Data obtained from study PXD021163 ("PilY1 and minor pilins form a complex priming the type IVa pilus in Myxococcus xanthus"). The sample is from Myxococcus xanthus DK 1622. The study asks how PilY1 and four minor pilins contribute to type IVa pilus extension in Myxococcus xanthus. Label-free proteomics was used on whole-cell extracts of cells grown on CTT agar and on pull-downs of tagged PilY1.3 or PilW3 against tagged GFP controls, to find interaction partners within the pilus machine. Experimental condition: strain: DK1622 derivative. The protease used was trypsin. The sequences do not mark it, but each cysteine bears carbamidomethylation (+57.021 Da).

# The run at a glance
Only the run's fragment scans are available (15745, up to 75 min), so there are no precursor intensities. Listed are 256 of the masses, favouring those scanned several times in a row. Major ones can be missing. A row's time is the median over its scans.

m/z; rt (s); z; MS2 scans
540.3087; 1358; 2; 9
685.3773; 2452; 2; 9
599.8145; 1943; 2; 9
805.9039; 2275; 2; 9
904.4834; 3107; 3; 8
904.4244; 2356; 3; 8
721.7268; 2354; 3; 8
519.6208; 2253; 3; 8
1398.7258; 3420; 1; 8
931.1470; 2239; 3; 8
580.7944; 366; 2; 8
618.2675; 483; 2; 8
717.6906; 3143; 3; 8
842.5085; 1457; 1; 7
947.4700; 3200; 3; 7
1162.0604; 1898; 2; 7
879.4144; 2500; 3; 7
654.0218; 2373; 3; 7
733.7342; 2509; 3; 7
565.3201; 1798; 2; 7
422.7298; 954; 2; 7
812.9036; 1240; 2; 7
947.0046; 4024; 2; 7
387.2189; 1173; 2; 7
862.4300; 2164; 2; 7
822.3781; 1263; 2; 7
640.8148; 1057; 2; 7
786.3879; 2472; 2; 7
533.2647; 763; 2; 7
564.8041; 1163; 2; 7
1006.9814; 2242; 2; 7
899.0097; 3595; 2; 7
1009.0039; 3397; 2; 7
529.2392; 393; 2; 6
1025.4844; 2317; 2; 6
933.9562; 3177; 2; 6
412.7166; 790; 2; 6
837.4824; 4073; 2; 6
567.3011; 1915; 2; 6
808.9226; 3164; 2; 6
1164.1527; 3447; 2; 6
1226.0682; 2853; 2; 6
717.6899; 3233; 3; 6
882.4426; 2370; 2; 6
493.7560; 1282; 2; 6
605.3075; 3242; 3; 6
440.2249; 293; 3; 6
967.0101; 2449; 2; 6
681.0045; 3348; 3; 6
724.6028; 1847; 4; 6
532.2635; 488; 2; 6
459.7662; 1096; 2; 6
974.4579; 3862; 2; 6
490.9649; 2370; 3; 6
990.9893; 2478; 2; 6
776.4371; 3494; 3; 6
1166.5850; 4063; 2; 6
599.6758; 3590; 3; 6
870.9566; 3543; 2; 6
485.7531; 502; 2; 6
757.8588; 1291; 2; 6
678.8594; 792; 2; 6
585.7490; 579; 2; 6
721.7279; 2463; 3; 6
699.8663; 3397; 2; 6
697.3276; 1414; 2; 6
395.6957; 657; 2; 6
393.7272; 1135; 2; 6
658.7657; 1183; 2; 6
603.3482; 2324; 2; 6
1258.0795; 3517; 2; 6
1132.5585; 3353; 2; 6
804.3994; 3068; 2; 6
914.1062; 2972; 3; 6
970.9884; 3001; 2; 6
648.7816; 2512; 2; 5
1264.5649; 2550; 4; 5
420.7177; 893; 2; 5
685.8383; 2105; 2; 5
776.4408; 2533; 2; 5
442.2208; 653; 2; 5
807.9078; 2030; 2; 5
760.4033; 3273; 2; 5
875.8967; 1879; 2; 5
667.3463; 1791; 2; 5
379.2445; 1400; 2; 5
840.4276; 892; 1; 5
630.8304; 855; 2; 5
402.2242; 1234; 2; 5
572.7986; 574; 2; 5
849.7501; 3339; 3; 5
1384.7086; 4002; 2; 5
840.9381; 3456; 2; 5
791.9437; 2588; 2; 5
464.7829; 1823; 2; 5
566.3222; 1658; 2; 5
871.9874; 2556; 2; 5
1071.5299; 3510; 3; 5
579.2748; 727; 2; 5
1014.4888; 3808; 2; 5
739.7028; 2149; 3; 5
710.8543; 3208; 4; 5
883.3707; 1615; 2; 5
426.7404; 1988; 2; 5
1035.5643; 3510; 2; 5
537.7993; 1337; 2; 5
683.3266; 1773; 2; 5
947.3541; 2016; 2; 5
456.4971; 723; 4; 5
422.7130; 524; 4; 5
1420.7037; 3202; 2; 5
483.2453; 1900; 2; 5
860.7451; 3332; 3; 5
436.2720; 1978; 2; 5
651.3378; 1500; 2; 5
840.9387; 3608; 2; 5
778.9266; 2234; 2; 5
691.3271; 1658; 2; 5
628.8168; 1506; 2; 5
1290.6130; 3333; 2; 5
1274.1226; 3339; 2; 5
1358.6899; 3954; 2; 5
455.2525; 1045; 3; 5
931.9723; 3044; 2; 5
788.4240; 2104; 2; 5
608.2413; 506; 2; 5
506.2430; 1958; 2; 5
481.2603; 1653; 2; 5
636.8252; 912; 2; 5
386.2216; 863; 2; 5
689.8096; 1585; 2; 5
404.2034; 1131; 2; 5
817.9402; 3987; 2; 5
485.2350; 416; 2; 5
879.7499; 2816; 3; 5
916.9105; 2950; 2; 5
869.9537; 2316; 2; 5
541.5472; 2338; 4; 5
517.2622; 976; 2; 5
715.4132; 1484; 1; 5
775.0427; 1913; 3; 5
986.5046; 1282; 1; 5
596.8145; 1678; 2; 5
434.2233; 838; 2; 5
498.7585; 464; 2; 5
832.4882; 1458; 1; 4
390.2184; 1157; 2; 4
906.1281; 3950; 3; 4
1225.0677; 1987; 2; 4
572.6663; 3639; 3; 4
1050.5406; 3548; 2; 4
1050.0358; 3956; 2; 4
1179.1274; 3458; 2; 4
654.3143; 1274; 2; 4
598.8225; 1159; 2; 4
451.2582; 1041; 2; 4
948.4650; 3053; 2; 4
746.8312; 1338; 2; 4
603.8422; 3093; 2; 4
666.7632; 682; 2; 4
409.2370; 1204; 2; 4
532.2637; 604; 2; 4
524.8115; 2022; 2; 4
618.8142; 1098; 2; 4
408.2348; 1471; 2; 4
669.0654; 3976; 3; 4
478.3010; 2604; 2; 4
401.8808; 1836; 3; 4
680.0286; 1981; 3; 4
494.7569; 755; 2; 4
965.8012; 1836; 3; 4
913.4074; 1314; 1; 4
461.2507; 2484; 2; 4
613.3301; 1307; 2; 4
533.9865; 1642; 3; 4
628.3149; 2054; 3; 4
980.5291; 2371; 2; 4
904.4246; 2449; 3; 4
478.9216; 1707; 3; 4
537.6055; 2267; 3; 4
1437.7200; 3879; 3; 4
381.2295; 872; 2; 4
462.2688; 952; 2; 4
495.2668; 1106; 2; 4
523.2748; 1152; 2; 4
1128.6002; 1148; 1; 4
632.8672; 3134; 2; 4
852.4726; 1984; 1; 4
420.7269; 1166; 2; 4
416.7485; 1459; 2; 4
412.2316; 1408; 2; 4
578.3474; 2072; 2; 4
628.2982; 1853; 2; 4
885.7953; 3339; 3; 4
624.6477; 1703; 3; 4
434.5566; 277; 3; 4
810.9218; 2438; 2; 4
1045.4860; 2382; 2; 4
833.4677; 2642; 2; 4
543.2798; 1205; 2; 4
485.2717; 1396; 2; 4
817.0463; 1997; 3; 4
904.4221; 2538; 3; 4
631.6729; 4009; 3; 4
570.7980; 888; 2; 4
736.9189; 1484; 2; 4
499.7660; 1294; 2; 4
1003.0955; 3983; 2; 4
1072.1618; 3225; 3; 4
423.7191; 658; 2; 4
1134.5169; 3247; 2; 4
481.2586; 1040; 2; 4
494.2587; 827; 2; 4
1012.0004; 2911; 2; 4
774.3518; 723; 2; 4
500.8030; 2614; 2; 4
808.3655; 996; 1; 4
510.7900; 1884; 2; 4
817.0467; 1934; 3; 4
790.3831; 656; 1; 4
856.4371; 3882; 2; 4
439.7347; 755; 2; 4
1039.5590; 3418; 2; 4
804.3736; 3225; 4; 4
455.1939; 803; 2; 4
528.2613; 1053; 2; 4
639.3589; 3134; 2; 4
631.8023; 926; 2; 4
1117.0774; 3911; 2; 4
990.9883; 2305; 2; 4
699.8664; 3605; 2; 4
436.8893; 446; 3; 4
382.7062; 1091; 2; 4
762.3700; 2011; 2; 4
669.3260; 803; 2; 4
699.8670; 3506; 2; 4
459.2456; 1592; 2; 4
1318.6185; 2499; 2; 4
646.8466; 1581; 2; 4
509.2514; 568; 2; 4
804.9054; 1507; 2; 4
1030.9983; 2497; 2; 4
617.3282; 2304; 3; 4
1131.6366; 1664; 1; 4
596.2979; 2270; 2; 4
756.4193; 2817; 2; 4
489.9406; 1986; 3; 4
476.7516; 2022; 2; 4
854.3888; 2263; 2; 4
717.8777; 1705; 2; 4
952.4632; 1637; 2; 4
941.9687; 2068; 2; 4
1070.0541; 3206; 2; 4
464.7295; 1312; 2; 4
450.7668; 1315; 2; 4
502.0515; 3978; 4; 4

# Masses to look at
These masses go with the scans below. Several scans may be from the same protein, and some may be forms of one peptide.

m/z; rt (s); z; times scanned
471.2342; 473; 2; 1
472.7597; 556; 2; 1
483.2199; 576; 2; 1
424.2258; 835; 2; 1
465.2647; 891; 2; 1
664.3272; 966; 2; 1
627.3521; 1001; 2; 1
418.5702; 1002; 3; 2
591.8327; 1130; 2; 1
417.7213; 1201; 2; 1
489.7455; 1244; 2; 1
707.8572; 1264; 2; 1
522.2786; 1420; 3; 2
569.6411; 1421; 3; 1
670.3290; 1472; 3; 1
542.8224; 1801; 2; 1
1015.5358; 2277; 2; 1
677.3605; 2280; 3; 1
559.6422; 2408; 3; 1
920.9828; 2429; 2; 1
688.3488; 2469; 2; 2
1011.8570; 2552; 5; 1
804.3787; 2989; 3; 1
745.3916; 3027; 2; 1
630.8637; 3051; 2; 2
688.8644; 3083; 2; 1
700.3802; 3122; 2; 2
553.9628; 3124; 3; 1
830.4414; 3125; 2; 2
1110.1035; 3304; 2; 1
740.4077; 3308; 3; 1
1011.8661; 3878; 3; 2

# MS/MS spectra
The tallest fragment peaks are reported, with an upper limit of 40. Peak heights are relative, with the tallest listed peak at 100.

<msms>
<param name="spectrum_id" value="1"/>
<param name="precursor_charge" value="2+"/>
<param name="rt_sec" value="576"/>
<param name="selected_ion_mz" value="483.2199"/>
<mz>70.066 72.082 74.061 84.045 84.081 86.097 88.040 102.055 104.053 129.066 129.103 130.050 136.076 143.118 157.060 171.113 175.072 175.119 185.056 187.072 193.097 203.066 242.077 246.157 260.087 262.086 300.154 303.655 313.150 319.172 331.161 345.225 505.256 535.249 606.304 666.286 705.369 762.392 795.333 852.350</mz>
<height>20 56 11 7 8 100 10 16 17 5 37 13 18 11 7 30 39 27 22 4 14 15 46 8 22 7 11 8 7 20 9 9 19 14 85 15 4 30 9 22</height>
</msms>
Assignments: 175.119 y1 +R; 319.172 y3 +GS; 535.249 y5 +TD; 666.286 y6 +M; 795.333 y7 +E; 852.350 y8 +G; 171.113 b2 +LG; 300.154 b3 +E; 143.118 a2; 242.077 internal DGS-H2O; 260.087 internal DGS; 74.061 Imm-T; 84.045 Imm-E-H2O; 86.097 Imm-L/I; 88.040 Imm-D; 102.055 Imm-E; 104.053 Imm-M
Peptide candidates:
1. LGEMTDGSR 99%
Source protein: Cysteine synthase (cysK, Q1DC00)

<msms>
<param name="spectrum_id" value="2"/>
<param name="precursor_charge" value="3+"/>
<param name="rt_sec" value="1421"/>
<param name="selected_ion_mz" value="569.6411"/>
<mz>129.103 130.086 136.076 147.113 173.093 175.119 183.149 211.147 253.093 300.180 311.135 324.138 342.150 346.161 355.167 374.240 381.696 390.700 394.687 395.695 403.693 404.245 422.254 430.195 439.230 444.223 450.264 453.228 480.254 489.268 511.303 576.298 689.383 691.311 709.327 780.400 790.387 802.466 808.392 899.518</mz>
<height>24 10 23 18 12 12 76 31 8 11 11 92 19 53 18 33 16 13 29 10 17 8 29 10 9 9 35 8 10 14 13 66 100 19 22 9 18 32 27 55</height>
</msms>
Assignments: 147.113 y1 +K; 374.240 y4 +GGI; 489.268 y5 +D; 576.298 y6 +S; 689.383 y7 +I; 802.466 y8 +I; 899.518 y9 +P; 450.264 y9++; 709.327 b6; 355.167 b6++; 808.392 b7 +V; 453.228 b8++ +P; 129.103 y1-H2O; 130.086 y1-NH3; 311.135 b3-H2O; 439.230 b4-H2O; 691.311 b6-H2O; 346.161 b6-H2O++; 790.387 b7-H2O; 395.695 b7-H2O++; 444.223 b8-H2O++; 173.093 a2; 780.400 a7; 253.093 internal HD; 480.254 internal KHDV
Peptide candidates:
1. EAQKHDVPIISDGGIK 99%
Source protein: Inosine-5'-monophosphate dehydrogenase (guaB, Q1D5W4)

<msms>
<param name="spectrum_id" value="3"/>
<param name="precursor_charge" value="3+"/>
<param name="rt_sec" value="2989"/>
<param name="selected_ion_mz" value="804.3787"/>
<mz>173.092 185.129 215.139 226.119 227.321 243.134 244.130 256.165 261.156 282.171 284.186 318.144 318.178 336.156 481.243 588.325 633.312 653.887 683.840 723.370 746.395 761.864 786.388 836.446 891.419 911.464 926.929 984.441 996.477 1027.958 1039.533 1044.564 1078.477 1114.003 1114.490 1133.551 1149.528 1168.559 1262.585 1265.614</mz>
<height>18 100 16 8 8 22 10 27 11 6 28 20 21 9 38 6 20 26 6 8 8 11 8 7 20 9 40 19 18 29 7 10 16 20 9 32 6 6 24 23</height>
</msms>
Assignments: 261.156 y2 +NK; 318.178 y3 +G; 481.243 y4 +Y; 723.370 y6 +LE; 836.446 y7 +I; 996.477 y8 +C; 1133.551 y9 +H; 1262.585 y10 +E; 761.864 y12++ +FL; 891.419 y15++ +GSD; 926.929 y16++ +A; 984.441 y17++ +D; 1027.958 y18++ +S; 1078.477 y19++ +T; 1114.003 y20++ +A; 185.129 b2 +LA; 256.165 b3 +A; 1149.528 b12; 244.130 y2-NH3; 173.092 internal AT; 215.139 internal LE-CO; 243.134 internal LE
Peptide candidates:
1. LAATSDAGSDFLEHCILEYGNK 99%
Source protein: Lipoprotein (MXAN_5290, Q1D1N1)

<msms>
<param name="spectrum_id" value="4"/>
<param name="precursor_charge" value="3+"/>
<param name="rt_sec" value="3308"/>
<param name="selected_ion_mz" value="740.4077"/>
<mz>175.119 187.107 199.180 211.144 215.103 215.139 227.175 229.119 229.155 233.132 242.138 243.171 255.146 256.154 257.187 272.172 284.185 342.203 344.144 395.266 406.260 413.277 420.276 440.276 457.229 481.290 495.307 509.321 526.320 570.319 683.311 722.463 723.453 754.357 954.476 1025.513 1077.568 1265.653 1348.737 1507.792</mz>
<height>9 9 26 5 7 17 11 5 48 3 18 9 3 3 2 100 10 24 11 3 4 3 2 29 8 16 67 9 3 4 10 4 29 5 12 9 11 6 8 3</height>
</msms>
Assignments: 175.119 y1 +R; 272.172 y2 +P; 954.476 y8; 1025.513 y9 +A; 1348.737 y12 +PLI; 227.175 b2 +LI; 342.203 b3 +D; 255.146 y2-NH3; 199.180 a2; 344.144 internal DVE; 395.266 internal PLIA; 457.229 internal IDVE; 683.311 internal PHAVYD
Peptide candidates:
1. LIDVEISTPLIAPHAVYDPR 90%
Source protein: Esterase (MXAN_4935, Q1D2N2)

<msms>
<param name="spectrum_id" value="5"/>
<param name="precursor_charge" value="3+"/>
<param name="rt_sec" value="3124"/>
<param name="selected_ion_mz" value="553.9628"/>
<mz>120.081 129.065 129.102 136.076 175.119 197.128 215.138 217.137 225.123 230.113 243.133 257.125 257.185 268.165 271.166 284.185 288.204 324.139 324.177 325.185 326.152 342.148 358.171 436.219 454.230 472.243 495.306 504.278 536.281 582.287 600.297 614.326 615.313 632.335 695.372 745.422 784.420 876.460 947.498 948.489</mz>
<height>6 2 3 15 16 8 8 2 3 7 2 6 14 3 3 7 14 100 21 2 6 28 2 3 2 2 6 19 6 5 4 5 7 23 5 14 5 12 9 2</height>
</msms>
Assignments: 175.119 y1 +R; 288.204 y2 +I; 504.278 y4 +SE; 632.335 y5 +Q; 745.422 y6 +L; 876.460 y7 +M; 947.498 y8 +A; 243.133 b2 +EL; 472.243 b4 +TQ; 600.297 b5 +Q; 784.420 b7 +IA; 614.326 y5-H2O; 615.313 y5-NH3; 225.123 b2-H2O; 454.230 b4-H2O; 582.287 b5-H2O; 695.372 b6-H2O; 215.138 a2; 358.171 internal TQQ
Peptide candidates:
1. ELTQQIAMLQSEIR 99%
Source protein: Uncharacterized protein (MXAN_1051, Q1DDG1)

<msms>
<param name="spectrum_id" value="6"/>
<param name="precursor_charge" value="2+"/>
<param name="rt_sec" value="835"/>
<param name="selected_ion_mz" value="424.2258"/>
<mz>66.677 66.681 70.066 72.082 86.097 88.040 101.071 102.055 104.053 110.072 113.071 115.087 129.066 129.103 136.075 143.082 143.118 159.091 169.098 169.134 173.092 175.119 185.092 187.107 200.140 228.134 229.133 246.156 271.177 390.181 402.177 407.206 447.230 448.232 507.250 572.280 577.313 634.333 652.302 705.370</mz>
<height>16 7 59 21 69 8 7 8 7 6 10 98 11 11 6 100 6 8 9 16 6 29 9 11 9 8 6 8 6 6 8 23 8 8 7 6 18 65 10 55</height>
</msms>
Assignments: 175.119 y1 +R; 407.206 y3 +TM; 577.313 y5 +GI; 634.333 y6 +G; 705.370 y7 +A; 143.082 b2 +AA; 390.181 y3-NH3; 115.087 a2; 101.071 internal AG-CO; 129.066 internal AG; 228.134 internal GGI; 86.097 Imm-L/I; 104.053 Imm-M
Peptide candidates:
1. AAAGGITMR 99%
Source protein: Small ribosomal subunit protein uS2 (rpsB, Q1D1H9)

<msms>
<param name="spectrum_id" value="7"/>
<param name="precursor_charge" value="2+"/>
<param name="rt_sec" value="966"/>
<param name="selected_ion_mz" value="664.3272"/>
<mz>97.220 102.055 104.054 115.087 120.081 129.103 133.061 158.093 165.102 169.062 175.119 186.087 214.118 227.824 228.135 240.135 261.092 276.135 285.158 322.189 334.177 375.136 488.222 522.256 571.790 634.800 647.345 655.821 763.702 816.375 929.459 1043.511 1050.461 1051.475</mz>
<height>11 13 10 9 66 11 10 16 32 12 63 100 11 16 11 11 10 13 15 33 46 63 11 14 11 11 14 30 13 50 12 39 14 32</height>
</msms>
Assignments: 175.119 y1 +R; 322.189 y2 +F; 816.375 y6; 929.459 y7 +L; 1043.511 y8 +N; 522.256 y8++; 571.790 y9++ +V; 186.087 b2 +AN; 285.158 b3 +V; 169.062 b2-NH3; 158.093 a2; 655.821 precursor-NH3++; 214.118 internal NV; 228.135 internal NL; 102.055 Imm-E; 120.081 Imm-F
Peptide candidates:
1. ANVNLNHNEFR 99%
Source protein: Lipoprotein (MXAN_5290, Q1D1N1)

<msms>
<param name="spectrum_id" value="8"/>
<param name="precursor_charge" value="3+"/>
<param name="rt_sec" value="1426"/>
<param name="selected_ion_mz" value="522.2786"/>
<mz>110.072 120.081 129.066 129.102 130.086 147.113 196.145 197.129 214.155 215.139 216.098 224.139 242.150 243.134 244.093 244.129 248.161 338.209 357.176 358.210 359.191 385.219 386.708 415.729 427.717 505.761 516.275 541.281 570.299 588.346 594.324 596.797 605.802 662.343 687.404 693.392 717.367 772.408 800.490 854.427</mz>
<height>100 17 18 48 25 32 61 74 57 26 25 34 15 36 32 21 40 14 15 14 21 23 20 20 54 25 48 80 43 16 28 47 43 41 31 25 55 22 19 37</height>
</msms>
Assignments: 147.113 y1 +K; 248.161 y2 +T; 570.299 y5 +GHQ; 717.367 y6 +F; 359.191 y6++; 854.427 y7 +H; 427.717 y7++; 505.761 y9++ +GV; 541.281 y10++ +A; 605.802 y11++ +E; 662.343 y12++ +L; 242.150 b2 +QL; 129.102 y1-H2O; 130.086 y1-NH3; 358.210 y3-H2O; 596.797 y11-H2O++; 224.139 b2-H2O; 338.209 b3-NH3; 594.324 b6-H2O; 693.392 b7-H2O; 415.729 b8-H2O++; 214.155 a2; 516.275 precursor-H2O+++; 129.066 internal AG; 215.139 internal LE-CO; 243.134 internal LE; 357.176 internal EAGV; 110.072 Imm-H; 120.081 Imm-F
Peptide candidates:
1. QLLEAGVHFGHQTK 99%
Source protein: Small ribosomal subunit protein uS2 (rpsB, Q1D1H9)

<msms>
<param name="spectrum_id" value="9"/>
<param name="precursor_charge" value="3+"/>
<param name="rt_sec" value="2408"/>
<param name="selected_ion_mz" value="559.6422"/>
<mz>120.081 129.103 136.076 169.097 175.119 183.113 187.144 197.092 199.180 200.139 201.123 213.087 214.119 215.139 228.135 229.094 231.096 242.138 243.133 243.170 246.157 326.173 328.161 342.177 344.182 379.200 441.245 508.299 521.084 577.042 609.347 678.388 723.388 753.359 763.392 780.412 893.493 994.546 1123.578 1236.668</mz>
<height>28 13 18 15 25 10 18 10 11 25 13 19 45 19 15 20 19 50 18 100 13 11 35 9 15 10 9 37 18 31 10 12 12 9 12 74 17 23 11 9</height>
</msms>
Assignments: 175.119 y1 +R; 508.299 y4 +PHV; 609.347 y5 +T; 723.388 y6 +N; 780.412 y7 +G; 893.493 y8 +I; 994.546 y9 +T; 1123.578 y10 +E; 1236.668 y11 +L; 214.119 b2 +VN; 328.161 b3 +N; 441.245 b4 +I; 197.092 b2-NH3; 326.173 internal LET-H2O; 342.177 internal NNI; 344.182 internal LET
Peptide candidates:
1. VNNILETIGNTPHVR 99%
Source protein: Cysteine synthase (cysK, Q1DC00)

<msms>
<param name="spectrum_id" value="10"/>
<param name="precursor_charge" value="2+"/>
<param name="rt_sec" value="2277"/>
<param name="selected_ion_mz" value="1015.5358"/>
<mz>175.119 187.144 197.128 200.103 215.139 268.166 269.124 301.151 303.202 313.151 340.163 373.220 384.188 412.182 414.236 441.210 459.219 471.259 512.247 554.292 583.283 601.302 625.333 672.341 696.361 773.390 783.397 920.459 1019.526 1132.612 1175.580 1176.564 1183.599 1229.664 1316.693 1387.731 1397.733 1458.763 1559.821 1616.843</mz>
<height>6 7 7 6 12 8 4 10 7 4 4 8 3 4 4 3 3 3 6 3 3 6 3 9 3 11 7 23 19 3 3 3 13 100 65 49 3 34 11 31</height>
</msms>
Assignments: 175.119 y1 +R; 373.220 y3 +PT; 601.302 y5 +NN; 672.341 y6 +A; 773.390 y7 +T; 920.459 y8 +F; 1019.526 y9 +V; 1132.612 y10 +I; 1229.664 y11 +P; 1316.693 y12 +S; 1387.731 y13 +A; 1458.763 y14 +A; 1559.821 y15 +T; 1616.843 y16 +G; 215.139 b2 +IT; 414.236 b4 +AQ; 471.259 b5 +G; 197.128 b2-H2O; 268.166 b3-H2O; 554.292 b6-H2O; 625.333 b7-H2O; 696.361 b8-H2O; 783.397 b9-H2O; 187.144 a2; 200.103 internal AQ; 301.151 internal TAQ; 313.151 internal NPT
Peptide candidates:
1. ITAQGTAASPIVFTANNPTR 99%
Source protein: Lipoprotein (MXAN_5290, Q1D1N1)

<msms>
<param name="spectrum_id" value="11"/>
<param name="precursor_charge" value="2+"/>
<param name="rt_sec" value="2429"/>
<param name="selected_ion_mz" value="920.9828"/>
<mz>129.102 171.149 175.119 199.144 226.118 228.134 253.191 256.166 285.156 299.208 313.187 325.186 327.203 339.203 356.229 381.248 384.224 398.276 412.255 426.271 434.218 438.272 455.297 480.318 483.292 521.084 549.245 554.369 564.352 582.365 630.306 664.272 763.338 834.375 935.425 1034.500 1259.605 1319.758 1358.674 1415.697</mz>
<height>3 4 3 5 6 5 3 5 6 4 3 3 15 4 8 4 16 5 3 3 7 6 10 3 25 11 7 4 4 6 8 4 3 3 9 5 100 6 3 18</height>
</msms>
Assignments: 175.119 y1 +R; 434.218 y3 +CV; 549.245 y4 +D; 664.272 y5 +D; 763.338 y6 +V; 834.375 y7 +A; 935.425 y8 +T; 1034.500 y9 +V; 1259.605 y11 +PQ; 630.306 y11++; 1358.674 y12 +V; 1415.697 y13 +G; 199.144 b2 +VV; 327.203 b4 +AG; 426.271 b5 +V; 483.292 b6 +G; 582.365 b7 +V; 564.352 b7-H2O; 171.149 a2; 299.208 a4; 398.276 a5; 455.297 a6; 554.369 a7; 226.118 internal PQ; 228.134 internal QV; 256.166 internal VGV; 285.156 internal AGVG; 313.187 internal GVGV; 325.186 internal VPQ
Peptide candidates:
1. VVAGVGVPQVTAVDDCVR 99%
Source protein: Inosine-5'-monophosphate dehydrogenase (guaB, Q1D5W4)

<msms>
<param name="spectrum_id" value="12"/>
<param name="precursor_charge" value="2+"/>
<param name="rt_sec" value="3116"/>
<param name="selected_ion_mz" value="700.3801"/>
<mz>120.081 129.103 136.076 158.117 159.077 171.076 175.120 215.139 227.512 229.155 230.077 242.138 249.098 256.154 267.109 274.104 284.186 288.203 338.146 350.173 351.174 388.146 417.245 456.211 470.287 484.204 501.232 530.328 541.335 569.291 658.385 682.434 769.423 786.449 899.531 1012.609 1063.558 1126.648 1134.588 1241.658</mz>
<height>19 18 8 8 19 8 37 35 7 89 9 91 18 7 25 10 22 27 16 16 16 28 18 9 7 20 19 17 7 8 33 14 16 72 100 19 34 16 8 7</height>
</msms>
Assignments: 175.120 y1 +R; 288.203 y2 +L; 417.245 y3 +E; 530.328 y4 +L; 658.385 y5 +Q; 786.449 y6 +Q; 899.531 y7 +L; 1012.609 y8 +L; 1126.648 y9 +N; 159.077 b2 +TG; 274.104 b3 +D; 388.146 b4 +N; 501.232 b5 +L; 769.423 y6-NH3; 484.204 b5-NH3; 230.077 internal DN
Peptide candidates:
1. TGDNLLQQLELR 99%
Source protein: Small ribosomal subunit protein uS4A (rpsD1, Q1D749)

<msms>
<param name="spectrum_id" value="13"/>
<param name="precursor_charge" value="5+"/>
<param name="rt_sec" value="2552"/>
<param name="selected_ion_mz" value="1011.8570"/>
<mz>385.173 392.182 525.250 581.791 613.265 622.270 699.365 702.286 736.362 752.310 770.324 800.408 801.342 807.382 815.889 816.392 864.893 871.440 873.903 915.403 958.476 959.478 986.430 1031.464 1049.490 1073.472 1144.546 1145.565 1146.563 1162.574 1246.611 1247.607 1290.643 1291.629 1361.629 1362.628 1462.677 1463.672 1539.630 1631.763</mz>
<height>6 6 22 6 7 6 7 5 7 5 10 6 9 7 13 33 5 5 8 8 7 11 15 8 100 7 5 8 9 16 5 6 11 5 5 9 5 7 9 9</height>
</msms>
Assignments: none made
Peptide candidates: none found
Part of the spectrum fits: IYDPATDTWSATGPMAAPR (2+, m/z 1010.98): 392.182 b3; 699.365 y7; 800.408 y8; 871.440 y9; 958.476 y10

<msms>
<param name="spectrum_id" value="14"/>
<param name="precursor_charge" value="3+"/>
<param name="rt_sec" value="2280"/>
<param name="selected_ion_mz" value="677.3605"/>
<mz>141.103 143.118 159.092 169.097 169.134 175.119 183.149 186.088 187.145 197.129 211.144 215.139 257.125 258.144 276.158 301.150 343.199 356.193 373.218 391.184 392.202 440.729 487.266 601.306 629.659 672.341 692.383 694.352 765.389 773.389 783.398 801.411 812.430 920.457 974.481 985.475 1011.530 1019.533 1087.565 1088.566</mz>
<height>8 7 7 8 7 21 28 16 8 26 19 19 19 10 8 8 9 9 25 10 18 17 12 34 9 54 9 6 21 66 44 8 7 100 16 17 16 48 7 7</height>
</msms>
Same neutral mass as scan 10, at another charge and at about the same time. Recurring here: that scan's b2, y1, y3, y5, y6, y7, y8 and y9.
Assignments: 175.119 y1 +R; 373.218 y3 +PT; 487.266 y4 +N; 601.306 y5 +N; 672.341 y6 +A; 773.389 y7 +T; 920.457 y8 +F; 1019.533 y9 +V; 215.139 b2 +IT; 801.411 b9; 1011.530 b11 +PI; 356.193 y3-NH3; 197.129 b2-H2O; 783.398 b9-H2O; 187.145 a2; 183.149 internal PI-CO; 186.088 internal QG; 211.144 internal PI; 257.125 internal AQG; 301.150 internal TAQ
Peptide candidates:
1. ITAQGTAASPIVFTANNPTR 99%
Source protein: Lipoprotein (MXAN_5290, Q1D1N1)

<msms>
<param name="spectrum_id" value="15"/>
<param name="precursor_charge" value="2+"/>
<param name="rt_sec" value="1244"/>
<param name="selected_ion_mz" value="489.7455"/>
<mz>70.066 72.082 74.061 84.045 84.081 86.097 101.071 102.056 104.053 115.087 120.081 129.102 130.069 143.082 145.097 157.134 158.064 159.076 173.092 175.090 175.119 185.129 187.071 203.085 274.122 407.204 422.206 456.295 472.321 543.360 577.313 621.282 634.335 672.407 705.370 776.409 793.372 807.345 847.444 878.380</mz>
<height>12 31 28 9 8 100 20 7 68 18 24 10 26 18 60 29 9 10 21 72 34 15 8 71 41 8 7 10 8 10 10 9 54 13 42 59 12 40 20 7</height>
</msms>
Against scan 6, the neutral mass is about 131.04 Da heavier. Shared peaks include scan 6's y1, y3, y5, y6 and y7. Shifted by that mass: scan 6's b2 to 274.122 (b3 here).
Assignments: 175.119 y1 +R; 407.204 y3 +TM; 577.313 y5 +GI; 634.335 y6 +G; 705.370 y7 +A; 776.409 y8 +A; 847.444 y9 +A; 203.085 b2 +MA; 274.122 b3 +A; 175.090 a2; 115.087 internal AA-CO; 143.082 internal AA; 74.061 Imm-T; 86.097 Imm-L/I; 104.053 Imm-M
Peptide candidates:
1. MAAAGGITMR 99%
Source protein: Small ribosomal subunit protein uS2 (rpsB, Q1D1H9)

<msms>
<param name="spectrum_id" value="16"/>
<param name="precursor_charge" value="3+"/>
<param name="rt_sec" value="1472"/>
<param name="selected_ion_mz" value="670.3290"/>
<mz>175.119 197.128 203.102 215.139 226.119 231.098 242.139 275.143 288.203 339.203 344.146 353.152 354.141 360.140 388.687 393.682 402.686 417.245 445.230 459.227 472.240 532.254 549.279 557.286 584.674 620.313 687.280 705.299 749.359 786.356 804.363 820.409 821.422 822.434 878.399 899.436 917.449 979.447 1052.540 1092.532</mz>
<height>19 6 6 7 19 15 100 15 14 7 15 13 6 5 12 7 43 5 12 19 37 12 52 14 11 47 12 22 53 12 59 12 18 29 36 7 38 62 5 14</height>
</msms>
Assignments: 175.119 y1 +R; 549.279 y4 +PNY; 275.143 y4++; 620.313 y5 +A; 749.359 y6 +E; 878.399 y7 +E; 979.447 y8 +T; 1092.532 y9 +I; 354.141 b3 +ESH; 705.299 b6 +VHD; 353.152 b6++; 804.363 b7 +V; 402.686 b7++; 917.449 b8 +I; 459.227 b8++; 532.254 y4-NH3; 687.280 b6-H2O; 344.146 b6-H2O++; 786.356 b7-H2O; 393.682 b7-H2O++; 899.436 b8-H2O; 557.286 b10-H2O++; 197.128 internal IT-H2O; 203.102 internal TE-CO; 215.139 internal IT; 231.098 internal TE; 360.140 internal TEE
Peptide candidates:
1. ESHVHDVIITEEAPNYR 99%
Source protein: Inosine-5'-monophosphate dehydrogenase (guaB, Q1D5W4)

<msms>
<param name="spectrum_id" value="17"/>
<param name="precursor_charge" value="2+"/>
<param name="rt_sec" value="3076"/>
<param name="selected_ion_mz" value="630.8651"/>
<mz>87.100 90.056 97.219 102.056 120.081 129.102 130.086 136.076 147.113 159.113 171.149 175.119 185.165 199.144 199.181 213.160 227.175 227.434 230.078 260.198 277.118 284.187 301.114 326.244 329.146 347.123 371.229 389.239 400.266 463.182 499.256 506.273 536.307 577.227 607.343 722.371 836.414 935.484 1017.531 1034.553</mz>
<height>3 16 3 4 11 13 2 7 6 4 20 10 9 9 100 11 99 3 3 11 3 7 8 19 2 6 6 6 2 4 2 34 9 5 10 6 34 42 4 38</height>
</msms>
Assignments: 147.113 y1 +K; 260.198 y2 +L; 389.239 y3 +E; 536.307 y4 +F; 607.343 y5 +A; 722.371 y6 +D; 836.414 y7 +N; 935.484 y8 +V; 1034.553 y9 +V; 227.175 b2 +LL; 326.244 b3 +V; 129.102 y1-H2O; 130.086 y1-NH3; 371.229 y3-H2O; 1017.531 y9-NH3; 199.181 a2; 171.149 internal VV-CO; 185.165 internal LV-CO; 199.144 internal VV; 213.160 internal LV; 230.078 internal ND; 277.118 internal FE; 301.114 internal NDA; 329.146 internal VND; 463.182 internal DAFE; 102.056 Imm-E; 120.081 Imm-F
Peptide candidates:
1. LLVVNDAFELK 99%
Source protein: Inosine-5'-monophosphate dehydrogenase (guaB, Q1D5W4)

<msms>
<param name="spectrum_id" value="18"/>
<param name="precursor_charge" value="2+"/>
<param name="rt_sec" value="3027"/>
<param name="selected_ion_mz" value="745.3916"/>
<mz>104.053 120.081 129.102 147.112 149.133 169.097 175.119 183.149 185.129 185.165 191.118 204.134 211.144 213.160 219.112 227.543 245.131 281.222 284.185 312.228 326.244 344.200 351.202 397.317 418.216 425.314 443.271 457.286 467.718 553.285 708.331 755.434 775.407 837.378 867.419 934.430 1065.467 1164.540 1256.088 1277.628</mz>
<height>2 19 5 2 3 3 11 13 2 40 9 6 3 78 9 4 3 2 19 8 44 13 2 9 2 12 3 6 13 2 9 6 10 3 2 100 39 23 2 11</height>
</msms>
Assignments: 175.119 y1 +R; 708.331 y6; 837.378 y7 +E; 934.430 y8 +P; 467.718 y8++; 1065.467 y9 +M; 1164.540 y10 +V; 1277.628 y11 +L; 213.160 b2 +LV; 326.244 b3 +L; 425.314 b4 +V; 185.165 a2; 397.317 a4; 312.228 internal VLV; 344.200 internal LVM; 443.271 internal VLVM; 104.053 Imm-M
Peptide candidates:
1. LVLVMPESMSVER 99%
Source protein: Cysteine synthase (cysK, Q1DC00)

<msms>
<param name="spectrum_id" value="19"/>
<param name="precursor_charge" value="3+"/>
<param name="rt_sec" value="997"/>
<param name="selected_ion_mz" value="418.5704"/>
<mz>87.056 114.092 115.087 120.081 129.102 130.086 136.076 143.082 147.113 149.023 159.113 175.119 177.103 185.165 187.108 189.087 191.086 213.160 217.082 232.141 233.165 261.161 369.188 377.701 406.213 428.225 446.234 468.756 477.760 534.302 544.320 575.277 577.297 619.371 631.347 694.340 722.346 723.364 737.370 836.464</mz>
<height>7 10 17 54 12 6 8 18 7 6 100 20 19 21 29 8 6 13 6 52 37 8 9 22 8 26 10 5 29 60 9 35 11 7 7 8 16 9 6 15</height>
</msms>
Assignments: 175.119 y1 +R; 232.141 y2 +G; 377.701 y7++; 428.225 y8++ +T; 477.760 y9++ +V; 534.302 y10++ +L; 187.108 b2 +SV; 737.370 y7-NH3; 369.188 y7-NH3++; 468.756 y9-H2O++; 159.113 a2; 185.165 internal VL-CO; 213.160 internal VL
Peptide candidates:
1. SVLVTPGRPDGR 99%
Source protein: TPR domain protein (MXAN_6052, Q1CZI6)

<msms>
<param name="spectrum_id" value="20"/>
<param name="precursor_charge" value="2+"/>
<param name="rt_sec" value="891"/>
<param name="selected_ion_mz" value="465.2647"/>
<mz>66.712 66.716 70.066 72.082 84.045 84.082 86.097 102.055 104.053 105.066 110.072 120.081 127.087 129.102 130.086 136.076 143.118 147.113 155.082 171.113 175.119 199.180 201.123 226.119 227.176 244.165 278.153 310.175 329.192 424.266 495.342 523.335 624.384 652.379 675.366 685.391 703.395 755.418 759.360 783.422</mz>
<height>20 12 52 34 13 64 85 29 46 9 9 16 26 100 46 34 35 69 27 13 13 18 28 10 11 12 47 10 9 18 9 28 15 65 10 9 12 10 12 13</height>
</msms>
Assignments: 147.113 y1 +K; 278.153 y2 +M; 310.175 y5++ +LVE; 424.266 b4; 523.335 b5 +V; 652.379 b6 +E; 783.422 b7 +M; 129.102 y1-H2O; 130.086 y1-NH3; 755.418 y7-H2O; 495.342 a5; 624.384 a6; 127.087 internal GP-CO; 155.082 internal GP; 70.066 Imm-P; 72.082 Imm-V; 84.045 Imm-E-H2O; 84.082 Imm-K-NH3; 86.097 Imm-L/I; 102.055 Imm-E; 104.053 Imm-M
Peptide candidates:
1. RGPLVEMK 99%
Source protein: Small ribosomal subunit protein uS2 (rpsB, Q1D1H9)

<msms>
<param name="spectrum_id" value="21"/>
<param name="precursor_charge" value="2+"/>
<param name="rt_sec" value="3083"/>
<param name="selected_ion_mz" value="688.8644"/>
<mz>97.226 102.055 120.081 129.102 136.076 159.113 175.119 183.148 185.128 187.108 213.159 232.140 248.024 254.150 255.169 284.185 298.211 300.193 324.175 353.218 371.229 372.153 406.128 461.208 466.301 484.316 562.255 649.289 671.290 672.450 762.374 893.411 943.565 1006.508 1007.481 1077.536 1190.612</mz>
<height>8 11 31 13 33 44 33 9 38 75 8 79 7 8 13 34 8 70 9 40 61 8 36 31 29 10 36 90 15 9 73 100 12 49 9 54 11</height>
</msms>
Assignments: 175.119 y1 +R; 232.140 y2 +G; 461.208 y5 +GGD; 562.255 y6 +T; 649.289 y7 +S; 762.374 y8 +L; 893.411 y9 +M; 1006.508 y10 +L; 1077.536 y11 +A; 1190.612 y12 +I; 187.108 b2 +SV; 300.193 b3 +I; 371.229 b4 +A; 484.316 b5 +L; 353.218 b4-H2O; 466.301 b5-H2O; 159.113 a2; 185.128 internal IA; 213.159 internal VI; 298.211 internal IAL
Peptide candidates:
1. SVIALMLSTGGDGR 99%
Source protein: TPR domain protein (MXAN_6052, Q1CZI6)

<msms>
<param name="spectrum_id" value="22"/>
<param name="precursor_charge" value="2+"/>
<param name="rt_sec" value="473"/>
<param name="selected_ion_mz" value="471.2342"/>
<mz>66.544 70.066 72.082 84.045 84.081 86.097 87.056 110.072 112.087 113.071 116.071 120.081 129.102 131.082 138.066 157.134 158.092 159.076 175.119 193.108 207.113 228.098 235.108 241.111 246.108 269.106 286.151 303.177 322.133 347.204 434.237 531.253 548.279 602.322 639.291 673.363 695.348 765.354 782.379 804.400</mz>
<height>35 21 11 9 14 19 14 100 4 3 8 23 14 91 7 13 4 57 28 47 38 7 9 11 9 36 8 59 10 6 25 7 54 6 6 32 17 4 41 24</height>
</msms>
Assignments: 175.119 y1 +R; 303.177 y2 +Q; 602.322 y5 +LAD; 673.363 y6 +A; 804.400 y7 +M; 269.106 b2 +HM; 639.291 b6; 158.092 y1-NH3; 286.151 y2-NH3; 322.133 b3-H2O; 241.111 a2; 84.045 Imm-Q-NH3; 86.097 Imm-L/I; 110.072 Imm-H; 112.087 Imm-R-NH3
Peptide candidates:
1. HMALADQR 99%
Source protein: TPR domain protein (MXAN_6052, Q1CZI6)

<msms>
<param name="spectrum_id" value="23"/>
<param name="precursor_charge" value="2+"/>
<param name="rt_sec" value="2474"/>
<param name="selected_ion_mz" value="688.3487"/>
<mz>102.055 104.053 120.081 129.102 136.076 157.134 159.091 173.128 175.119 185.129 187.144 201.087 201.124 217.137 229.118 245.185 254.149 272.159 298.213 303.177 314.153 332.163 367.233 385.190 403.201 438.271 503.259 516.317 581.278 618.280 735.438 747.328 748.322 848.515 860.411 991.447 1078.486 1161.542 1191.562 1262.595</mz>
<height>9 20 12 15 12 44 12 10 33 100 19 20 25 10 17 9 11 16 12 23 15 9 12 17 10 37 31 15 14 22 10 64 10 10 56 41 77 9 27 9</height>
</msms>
Assignments: 175.119 y1 +R; 303.177 y2 +Q; 503.259 y4 +AE; 618.280 y5 +D; 747.328 y6 +E; 860.411 y7 +I; 991.447 y8 +M; 1078.486 y9 +S; 1191.562 y10 +L; 1262.595 y11 +A; 185.129 b2 +IA; 298.213 b3 +L; 367.233 b4-H2O; 157.134 a2; 173.128 internal LS-CO; 201.087 internal AE; 201.124 internal LS; 254.149 internal ALS-H2O; 272.159 internal ALS; 314.153 internal LSM-H2O; 332.163 internal LSM; 403.201 internal ALSM; 102.055 Imm-E; 104.053 Imm-M
Peptide candidates:
1. IALSMIEDAEQR 99%
Source protein: Cysteine synthase (cysK, Q1DC00)

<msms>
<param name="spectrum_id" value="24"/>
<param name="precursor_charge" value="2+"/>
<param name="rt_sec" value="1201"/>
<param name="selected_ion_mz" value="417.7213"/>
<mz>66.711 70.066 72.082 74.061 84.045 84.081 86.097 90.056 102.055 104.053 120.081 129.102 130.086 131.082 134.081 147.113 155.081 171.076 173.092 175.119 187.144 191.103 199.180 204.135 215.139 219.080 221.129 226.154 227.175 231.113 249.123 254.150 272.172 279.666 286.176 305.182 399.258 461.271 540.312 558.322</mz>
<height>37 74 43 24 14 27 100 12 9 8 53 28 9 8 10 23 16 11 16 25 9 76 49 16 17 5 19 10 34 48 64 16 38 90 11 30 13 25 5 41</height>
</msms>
Assignments: 147.113 y1 +K; 204.135 y2 +G; 305.182 y3 +T; 461.271 y5 +GV; 558.322 y6 +P; 279.666 y6++; 129.102 y1-H2O; 130.086 y1-NH3; 540.312 y6-H2O; 102.055 a1; 249.123 a2; 155.081 internal PG; 254.150 internal PGV; 70.066 Imm-P; 72.082 Imm-V; 74.061 Imm-T; 84.045 Imm-E-H2O; 84.081 Imm-K-NH3; 120.081 Imm-F
Peptide candidates:
1. EFPGVTGK 99%
Source protein: Receptor family ligand-binding protein (MXAN_1151, Q1DD62)

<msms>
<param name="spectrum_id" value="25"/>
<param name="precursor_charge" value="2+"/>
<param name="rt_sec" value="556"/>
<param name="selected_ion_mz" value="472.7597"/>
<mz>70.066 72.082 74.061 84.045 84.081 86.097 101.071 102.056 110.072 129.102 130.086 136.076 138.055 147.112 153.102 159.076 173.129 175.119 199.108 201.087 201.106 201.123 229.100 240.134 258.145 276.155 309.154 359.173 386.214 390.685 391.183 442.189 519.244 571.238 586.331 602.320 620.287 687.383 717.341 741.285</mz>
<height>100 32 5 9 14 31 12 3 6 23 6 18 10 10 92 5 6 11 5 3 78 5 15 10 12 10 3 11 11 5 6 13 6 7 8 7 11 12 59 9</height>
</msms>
Assignments: 175.119 y1 +R; 386.214 y3 +PN; 586.331 y5 +TV; 687.383 y6 +T; 159.076 b2 +GT; 258.145 b3 +V; 240.134 b3-H2O; 70.066 Imm-P; 72.082 Imm-V; 74.061 Imm-T
Peptide candidates:
1. GTVTTVPNR 99%
Source protein: Small ribosomal subunit protein uS4A (rpsD1, Q1D749)

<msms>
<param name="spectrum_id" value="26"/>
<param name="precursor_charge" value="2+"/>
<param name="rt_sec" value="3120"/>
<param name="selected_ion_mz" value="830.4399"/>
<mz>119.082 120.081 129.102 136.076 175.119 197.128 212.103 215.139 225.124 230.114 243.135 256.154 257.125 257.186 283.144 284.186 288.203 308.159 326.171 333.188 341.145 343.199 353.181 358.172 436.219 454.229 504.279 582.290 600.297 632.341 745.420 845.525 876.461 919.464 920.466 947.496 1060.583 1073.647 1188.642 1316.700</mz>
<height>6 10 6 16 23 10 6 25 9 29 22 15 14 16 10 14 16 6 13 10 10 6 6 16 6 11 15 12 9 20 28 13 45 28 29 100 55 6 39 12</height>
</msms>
Same neutral mass as scan 5, in a different charge state and at about the same time. Shared peaks include that scan's b5, y1, y2, y4, y5, y6, y7 and y8.
Assignments: 175.119 y1 +R; 288.203 y2 +I; 504.279 y4 +SE; 632.341 y5 +Q; 745.420 y6 +L; 876.461 y7 +M; 947.496 y8 +A; 1060.583 y9 +I; 1188.642 y10 +Q; 1316.700 y11 +Q; 243.135 b2 +EL; 600.297 b5 +TQQ; 225.124 b2-H2O; 326.171 b3-H2O; 454.229 b4-H2O; 582.290 b5-H2O; 215.139 a2; 212.103 internal TQ-H2O; 230.114 internal TQ; 257.125 internal QQ; 343.199 internal LTQ; 358.172 internal TQQ
Peptide candidates:
1. ELTQQIAMLQSEIR 99%
Source protein: Uncharacterized protein (MXAN_1051, Q1DDG1)

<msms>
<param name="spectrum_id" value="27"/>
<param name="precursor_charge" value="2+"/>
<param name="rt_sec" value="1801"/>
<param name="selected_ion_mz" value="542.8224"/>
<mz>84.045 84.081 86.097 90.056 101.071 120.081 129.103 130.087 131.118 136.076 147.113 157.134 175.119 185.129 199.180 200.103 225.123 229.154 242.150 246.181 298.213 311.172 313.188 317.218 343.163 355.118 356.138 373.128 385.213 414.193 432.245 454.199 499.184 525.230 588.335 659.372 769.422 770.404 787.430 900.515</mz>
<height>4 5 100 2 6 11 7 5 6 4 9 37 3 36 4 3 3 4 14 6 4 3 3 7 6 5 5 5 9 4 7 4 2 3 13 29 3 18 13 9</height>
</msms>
Assignments: 147.113 y1 +K; 246.181 y2 +V; 317.218 y3 +A; 432.245 y4 +D; 588.335 y6 +GV; 659.372 y7 +A; 787.430 y8 +Q; 900.515 y9 +I; 185.129 b2 +AL; 298.213 b3 +I; 129.103 y1-H2O; 130.087 y1-NH3; 229.154 y2-NH3; 769.422 y8-H2O; 770.404 y8-NH3; 385.213 y8-H2O++; 157.134 a2; 200.103 internal QA; 242.150 internal IQ; 313.188 internal IQA; 343.163 internal AGVD; 84.045 Imm-Q-NH3; 84.081 Imm-K-NH3; 86.097 Imm-L/I; 101.071 Imm-Q
Peptide candidates:
1. ALIQAGVDAVK 99%
Source protein: Inosine-5'-monophosphate dehydrogenase (guaB, Q1D5W4)

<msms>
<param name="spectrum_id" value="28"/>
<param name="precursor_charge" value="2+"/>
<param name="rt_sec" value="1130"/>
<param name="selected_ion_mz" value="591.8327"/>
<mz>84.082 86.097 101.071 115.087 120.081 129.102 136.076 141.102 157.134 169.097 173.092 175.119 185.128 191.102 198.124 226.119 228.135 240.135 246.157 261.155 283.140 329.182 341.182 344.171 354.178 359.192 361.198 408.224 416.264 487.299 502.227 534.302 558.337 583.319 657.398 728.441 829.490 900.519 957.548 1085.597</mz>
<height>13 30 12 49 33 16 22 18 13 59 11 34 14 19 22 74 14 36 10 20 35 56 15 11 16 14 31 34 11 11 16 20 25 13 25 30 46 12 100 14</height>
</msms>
Assignments: 175.119 y1 +R; 246.157 y2 +A; 487.299 y4 +LQ; 558.337 y5 +A; 657.398 y6 +V; 728.441 y7 +A; 829.490 y8 +T; 900.519 y9 +A; 957.548 y10 +G; 1085.597 y11 +Q; 226.119 b2 +PQ; 283.140 b3 +G; 354.178 b4 +A; 534.302 y11-H2O++; 198.124 a2; 583.319 precursor-NH3++; 157.134 internal AL-CO; 173.092 internal AT; 185.128 internal AL; 86.097 Imm-L/I; 101.071 Imm-Q
Peptide candidates:
1. PQGATAVALQAR 90%

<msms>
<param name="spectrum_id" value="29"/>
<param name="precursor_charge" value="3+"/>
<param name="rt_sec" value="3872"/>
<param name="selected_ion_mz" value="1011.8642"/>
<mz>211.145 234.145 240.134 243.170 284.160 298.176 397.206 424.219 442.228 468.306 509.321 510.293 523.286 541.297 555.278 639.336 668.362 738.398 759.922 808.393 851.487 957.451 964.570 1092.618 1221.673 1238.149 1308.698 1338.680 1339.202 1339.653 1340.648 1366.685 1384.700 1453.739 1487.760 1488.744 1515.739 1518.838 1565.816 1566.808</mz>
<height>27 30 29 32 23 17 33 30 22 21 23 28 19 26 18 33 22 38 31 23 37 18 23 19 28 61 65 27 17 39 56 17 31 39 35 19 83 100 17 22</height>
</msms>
Assignments: 234.145 y2 +SK; 397.206 y3 +Y; 510.293 y4 +L; 639.336 y5 +E; 738.398 y6 +V; 851.487 y7 +I; 964.570 y8 +L; 1092.618 y9 +Q; 1221.673 y10 +E; 1308.698 y11 +S; 1518.838 y13 +PI; 759.922 y13++; 1238.149 y21++; 1384.700 b13; 1515.739 b14 +M; 240.134 b3-H2O; 442.228 b5-H2O; 541.297 b6-H2O; 1366.685 b13-H2O; 211.145 internal PI; 298.176 internal TVP; 555.278 internal PISEQ; 668.362 internal PISEQL
Peptide candidates:
1. GTVTTVPNREDLTMPISEQLIVELYSK 99%
Source protein: Small ribosomal subunit protein uS4A (rpsD1, Q1D749)

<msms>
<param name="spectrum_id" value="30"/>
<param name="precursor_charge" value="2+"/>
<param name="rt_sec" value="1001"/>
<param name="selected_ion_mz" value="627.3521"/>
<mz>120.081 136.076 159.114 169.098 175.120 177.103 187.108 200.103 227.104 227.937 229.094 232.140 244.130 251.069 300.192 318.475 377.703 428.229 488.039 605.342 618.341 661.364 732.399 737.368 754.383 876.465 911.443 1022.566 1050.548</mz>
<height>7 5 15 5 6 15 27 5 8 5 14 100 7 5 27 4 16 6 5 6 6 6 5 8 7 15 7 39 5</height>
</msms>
The same neutral mass as scan 19, at another charge and at about the same time. Shared peaks include that scan's b2, y1, y2, y7++ and y8++.
Assignments: 175.120 y1 +R; 232.140 y2 +G; 377.703 y7++; 428.229 y8++ +T; 187.108 b2 +SV; 300.192 b3 +L; 1022.566 b10; 737.368 y7-NH3; 169.098 b2-H2O; 159.114 a2; 618.341 precursor-H2O++
Peptide candidates:
1. SVLVTPGRPDGR 99%
Source protein: TPR domain protein (MXAN_6052, Q1CZI6)

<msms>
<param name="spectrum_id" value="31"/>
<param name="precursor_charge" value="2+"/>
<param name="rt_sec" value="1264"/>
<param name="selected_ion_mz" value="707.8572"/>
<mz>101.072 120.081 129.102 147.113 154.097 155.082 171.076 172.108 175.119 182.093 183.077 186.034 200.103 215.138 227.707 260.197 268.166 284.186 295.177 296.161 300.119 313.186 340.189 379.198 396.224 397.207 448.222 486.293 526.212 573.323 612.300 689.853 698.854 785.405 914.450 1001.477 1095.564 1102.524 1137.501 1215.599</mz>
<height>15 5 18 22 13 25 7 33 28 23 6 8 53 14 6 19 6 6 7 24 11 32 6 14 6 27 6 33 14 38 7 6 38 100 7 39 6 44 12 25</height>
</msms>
Assignments: 147.113 y1 +K; 260.197 y2 +I; 486.293 y4 +PE; 573.323 y5 +S; 785.405 y7 +PD; 914.450 y8 +E; 1001.477 y9 +S; 1102.524 y10 +T; 1215.599 y11 +L; 200.103 b2 +QA; 313.186 b3 +L; 129.102 y1-H2O; 182.093 b2-H2O; 183.077 b2-NH3; 295.177 b3-H2O; 296.161 b3-NH3; 396.224 b4-H2O; 397.207 b4-NH3; 612.300 b6-H2O; 1137.501 b11-H2O; 101.072 a1; 172.108 a2; 698.854 precursor-H2O++; 215.138 internal LT; 300.119 internal PDS; 340.189 internal PEI; 526.212 internal PDSPE
Peptide candidates:
1. QALTSEPDSPEIK 99%
Source protein: TPR domain protein (MXAN_6052, Q1CZI6)

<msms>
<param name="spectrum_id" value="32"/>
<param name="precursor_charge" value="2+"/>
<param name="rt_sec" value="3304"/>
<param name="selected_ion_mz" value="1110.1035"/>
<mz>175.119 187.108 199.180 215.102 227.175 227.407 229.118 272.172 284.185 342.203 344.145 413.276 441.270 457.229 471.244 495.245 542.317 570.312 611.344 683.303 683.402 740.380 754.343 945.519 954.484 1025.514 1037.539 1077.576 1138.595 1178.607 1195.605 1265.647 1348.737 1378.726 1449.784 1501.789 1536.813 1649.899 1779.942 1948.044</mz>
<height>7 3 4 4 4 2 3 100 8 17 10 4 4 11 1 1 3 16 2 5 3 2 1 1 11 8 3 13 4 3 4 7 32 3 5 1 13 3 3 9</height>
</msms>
The same neutral mass as scan 4, in a different charge state and at about the same time. Recurring here: scan 4's b2, b3, y1, y2, y8, y9 and y12.
Assignments: 175.119 y1 +R; 272.172 y2 +P; 954.484 y8; 1025.514 y9 +A; 1138.595 y10 +I; 1348.737 y12 +PL; 1449.784 y13 +T; 1536.813 y14 +S; 1649.899 y15 +I; 227.175 b2 +LI; 342.203 b3 +D; 441.270 b4 +V; 570.312 b5 +E; 683.402 b6 +I; 1948.044 b18; 199.180 a2; 413.276 a4; 542.317 a5; 187.108 internal DV-CO; 215.102 internal DV; 229.118 internal ID; 344.145 internal DVE; 457.229 internal IDVE
Peptide candidates:
1. LIDVEISTPLIAPHAVYDPR 99%
Source protein: Esterase (MXAN_4935, Q1D2N2)

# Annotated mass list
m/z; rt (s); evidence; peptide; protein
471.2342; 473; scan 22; HMALADQR; TPR domain protein (Q1CZI6)
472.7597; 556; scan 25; GTVTTVPNR; rpsD1
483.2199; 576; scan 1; LGEMTDGSR; cysK
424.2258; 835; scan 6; AAAGGITMR; rpsB
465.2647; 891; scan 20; RGPLVEMK; rpsB
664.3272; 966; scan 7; ANVNLNHNEFR; Lipoprotein (Q1D1N1)
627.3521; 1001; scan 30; SVLVTPGRPDGR; TPR domain protein (Q1CZI6)
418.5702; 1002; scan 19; SVLVTPGRPDGR; TPR domain protein (Q1CZI6)
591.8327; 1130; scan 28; PQGATAVALQAR; -
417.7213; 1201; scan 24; EFPGVTGK; Receptor family ligand-binding protein (Q1DD62)
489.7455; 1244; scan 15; MAAAGGITMR; rpsB
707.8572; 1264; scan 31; QALTSEPDSPEIK; TPR domain protein (Q1CZI6)
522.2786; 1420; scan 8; QLLEAGVHFGHQTK; rpsB
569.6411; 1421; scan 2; EAQKHDVPIISDGGIK; guaB
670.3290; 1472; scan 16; ESHVHDVIITEEAPNYR; guaB
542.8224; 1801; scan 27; ALIQAGVDAVK; guaB
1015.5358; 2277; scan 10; ITAQGTAASPIVFTANNPTR; Lipoprotein (Q1D1N1)
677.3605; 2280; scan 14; ITAQGTAASPIVFTANNPTR; Lipoprotein (Q1D1N1)
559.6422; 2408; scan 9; VNNILETIGNTPHVR; cysK
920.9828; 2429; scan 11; VVAGVGVPQVTAVDDCVR; guaB
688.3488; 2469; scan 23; IALSMIEDAEQR; cysK
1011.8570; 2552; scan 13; unknown; -
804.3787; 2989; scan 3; LAATSDAGSDFLEHCILEYGNK; Lipoprotein (Q1D1N1)
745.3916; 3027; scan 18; LVLVMPESMSVER; cysK
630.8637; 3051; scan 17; LLVVNDAFELK; guaB
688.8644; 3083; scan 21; SVIALMLSTGGDGR; TPR domain protein (Q1CZI6)
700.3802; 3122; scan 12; TGDNLLQQLELR; rpsD1
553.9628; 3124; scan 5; ELTQQIAMLQSEIR; Uncharacterized protein (Q1DDG1)
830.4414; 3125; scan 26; ELTQQIAMLQSEIR; Uncharacterized protein (Q1DDG1)
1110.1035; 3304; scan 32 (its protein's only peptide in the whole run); LIDVEISTPLIAPHAVYDPR; Esterase (Q1D2N2) (rests on one peptide)
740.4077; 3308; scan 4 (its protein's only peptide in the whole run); LIDVEISTPLIAPHAVYDPR; Esterase (Q1D2N2) (rests on one peptide)
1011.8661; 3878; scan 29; GTVTTVPNREDLTMPISEQLIVELYSK; rpsD1

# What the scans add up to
- Scans 1, 9, 18 and 23: 4 peptides of Cysteine synthase (cysK, Q1DC00). These scans cover residues 3-17, 45-56, 88-100 and 276-284 of its 306 residues.
- Scans 2, 11, 16, 17 and 27: 5 peptides of Inosine-5'-monophosphate dehydrogenase (guaB, Q1D5W4). These scans cover residues 181-191, 284-294, 307-340 and 467-483 of its 485 residues.
- Scans 3, 7, 10 and 14: 3 peptides of Lipoprotein (MXAN_5290, Q1D1N1). These scans cover residues 164-183, 190-211 and 238-248 of its 360 residues.
- Scans 6, 8, 15 and 20: 4 peptides of Small ribosomal subunit protein uS2 (rpsB, Q1D1H9). These scans cover residues 1-24 and 282-289 of its 312 residues.
- Scans 12, 25 and 29: 3 peptides of Small ribosomal subunit protein uS4A (rpsD1, Q1D749). These scans cover residues 88-99 and 182-208 of its 208 residues.
- Scans 19, 21, 22, 30 and 31: 4 peptides of TPR domain protein (MXAN_6052, Q1CZI6). These scans cover residues 42-54, 256-263, 307-318 and 440-453 of its 485 residues.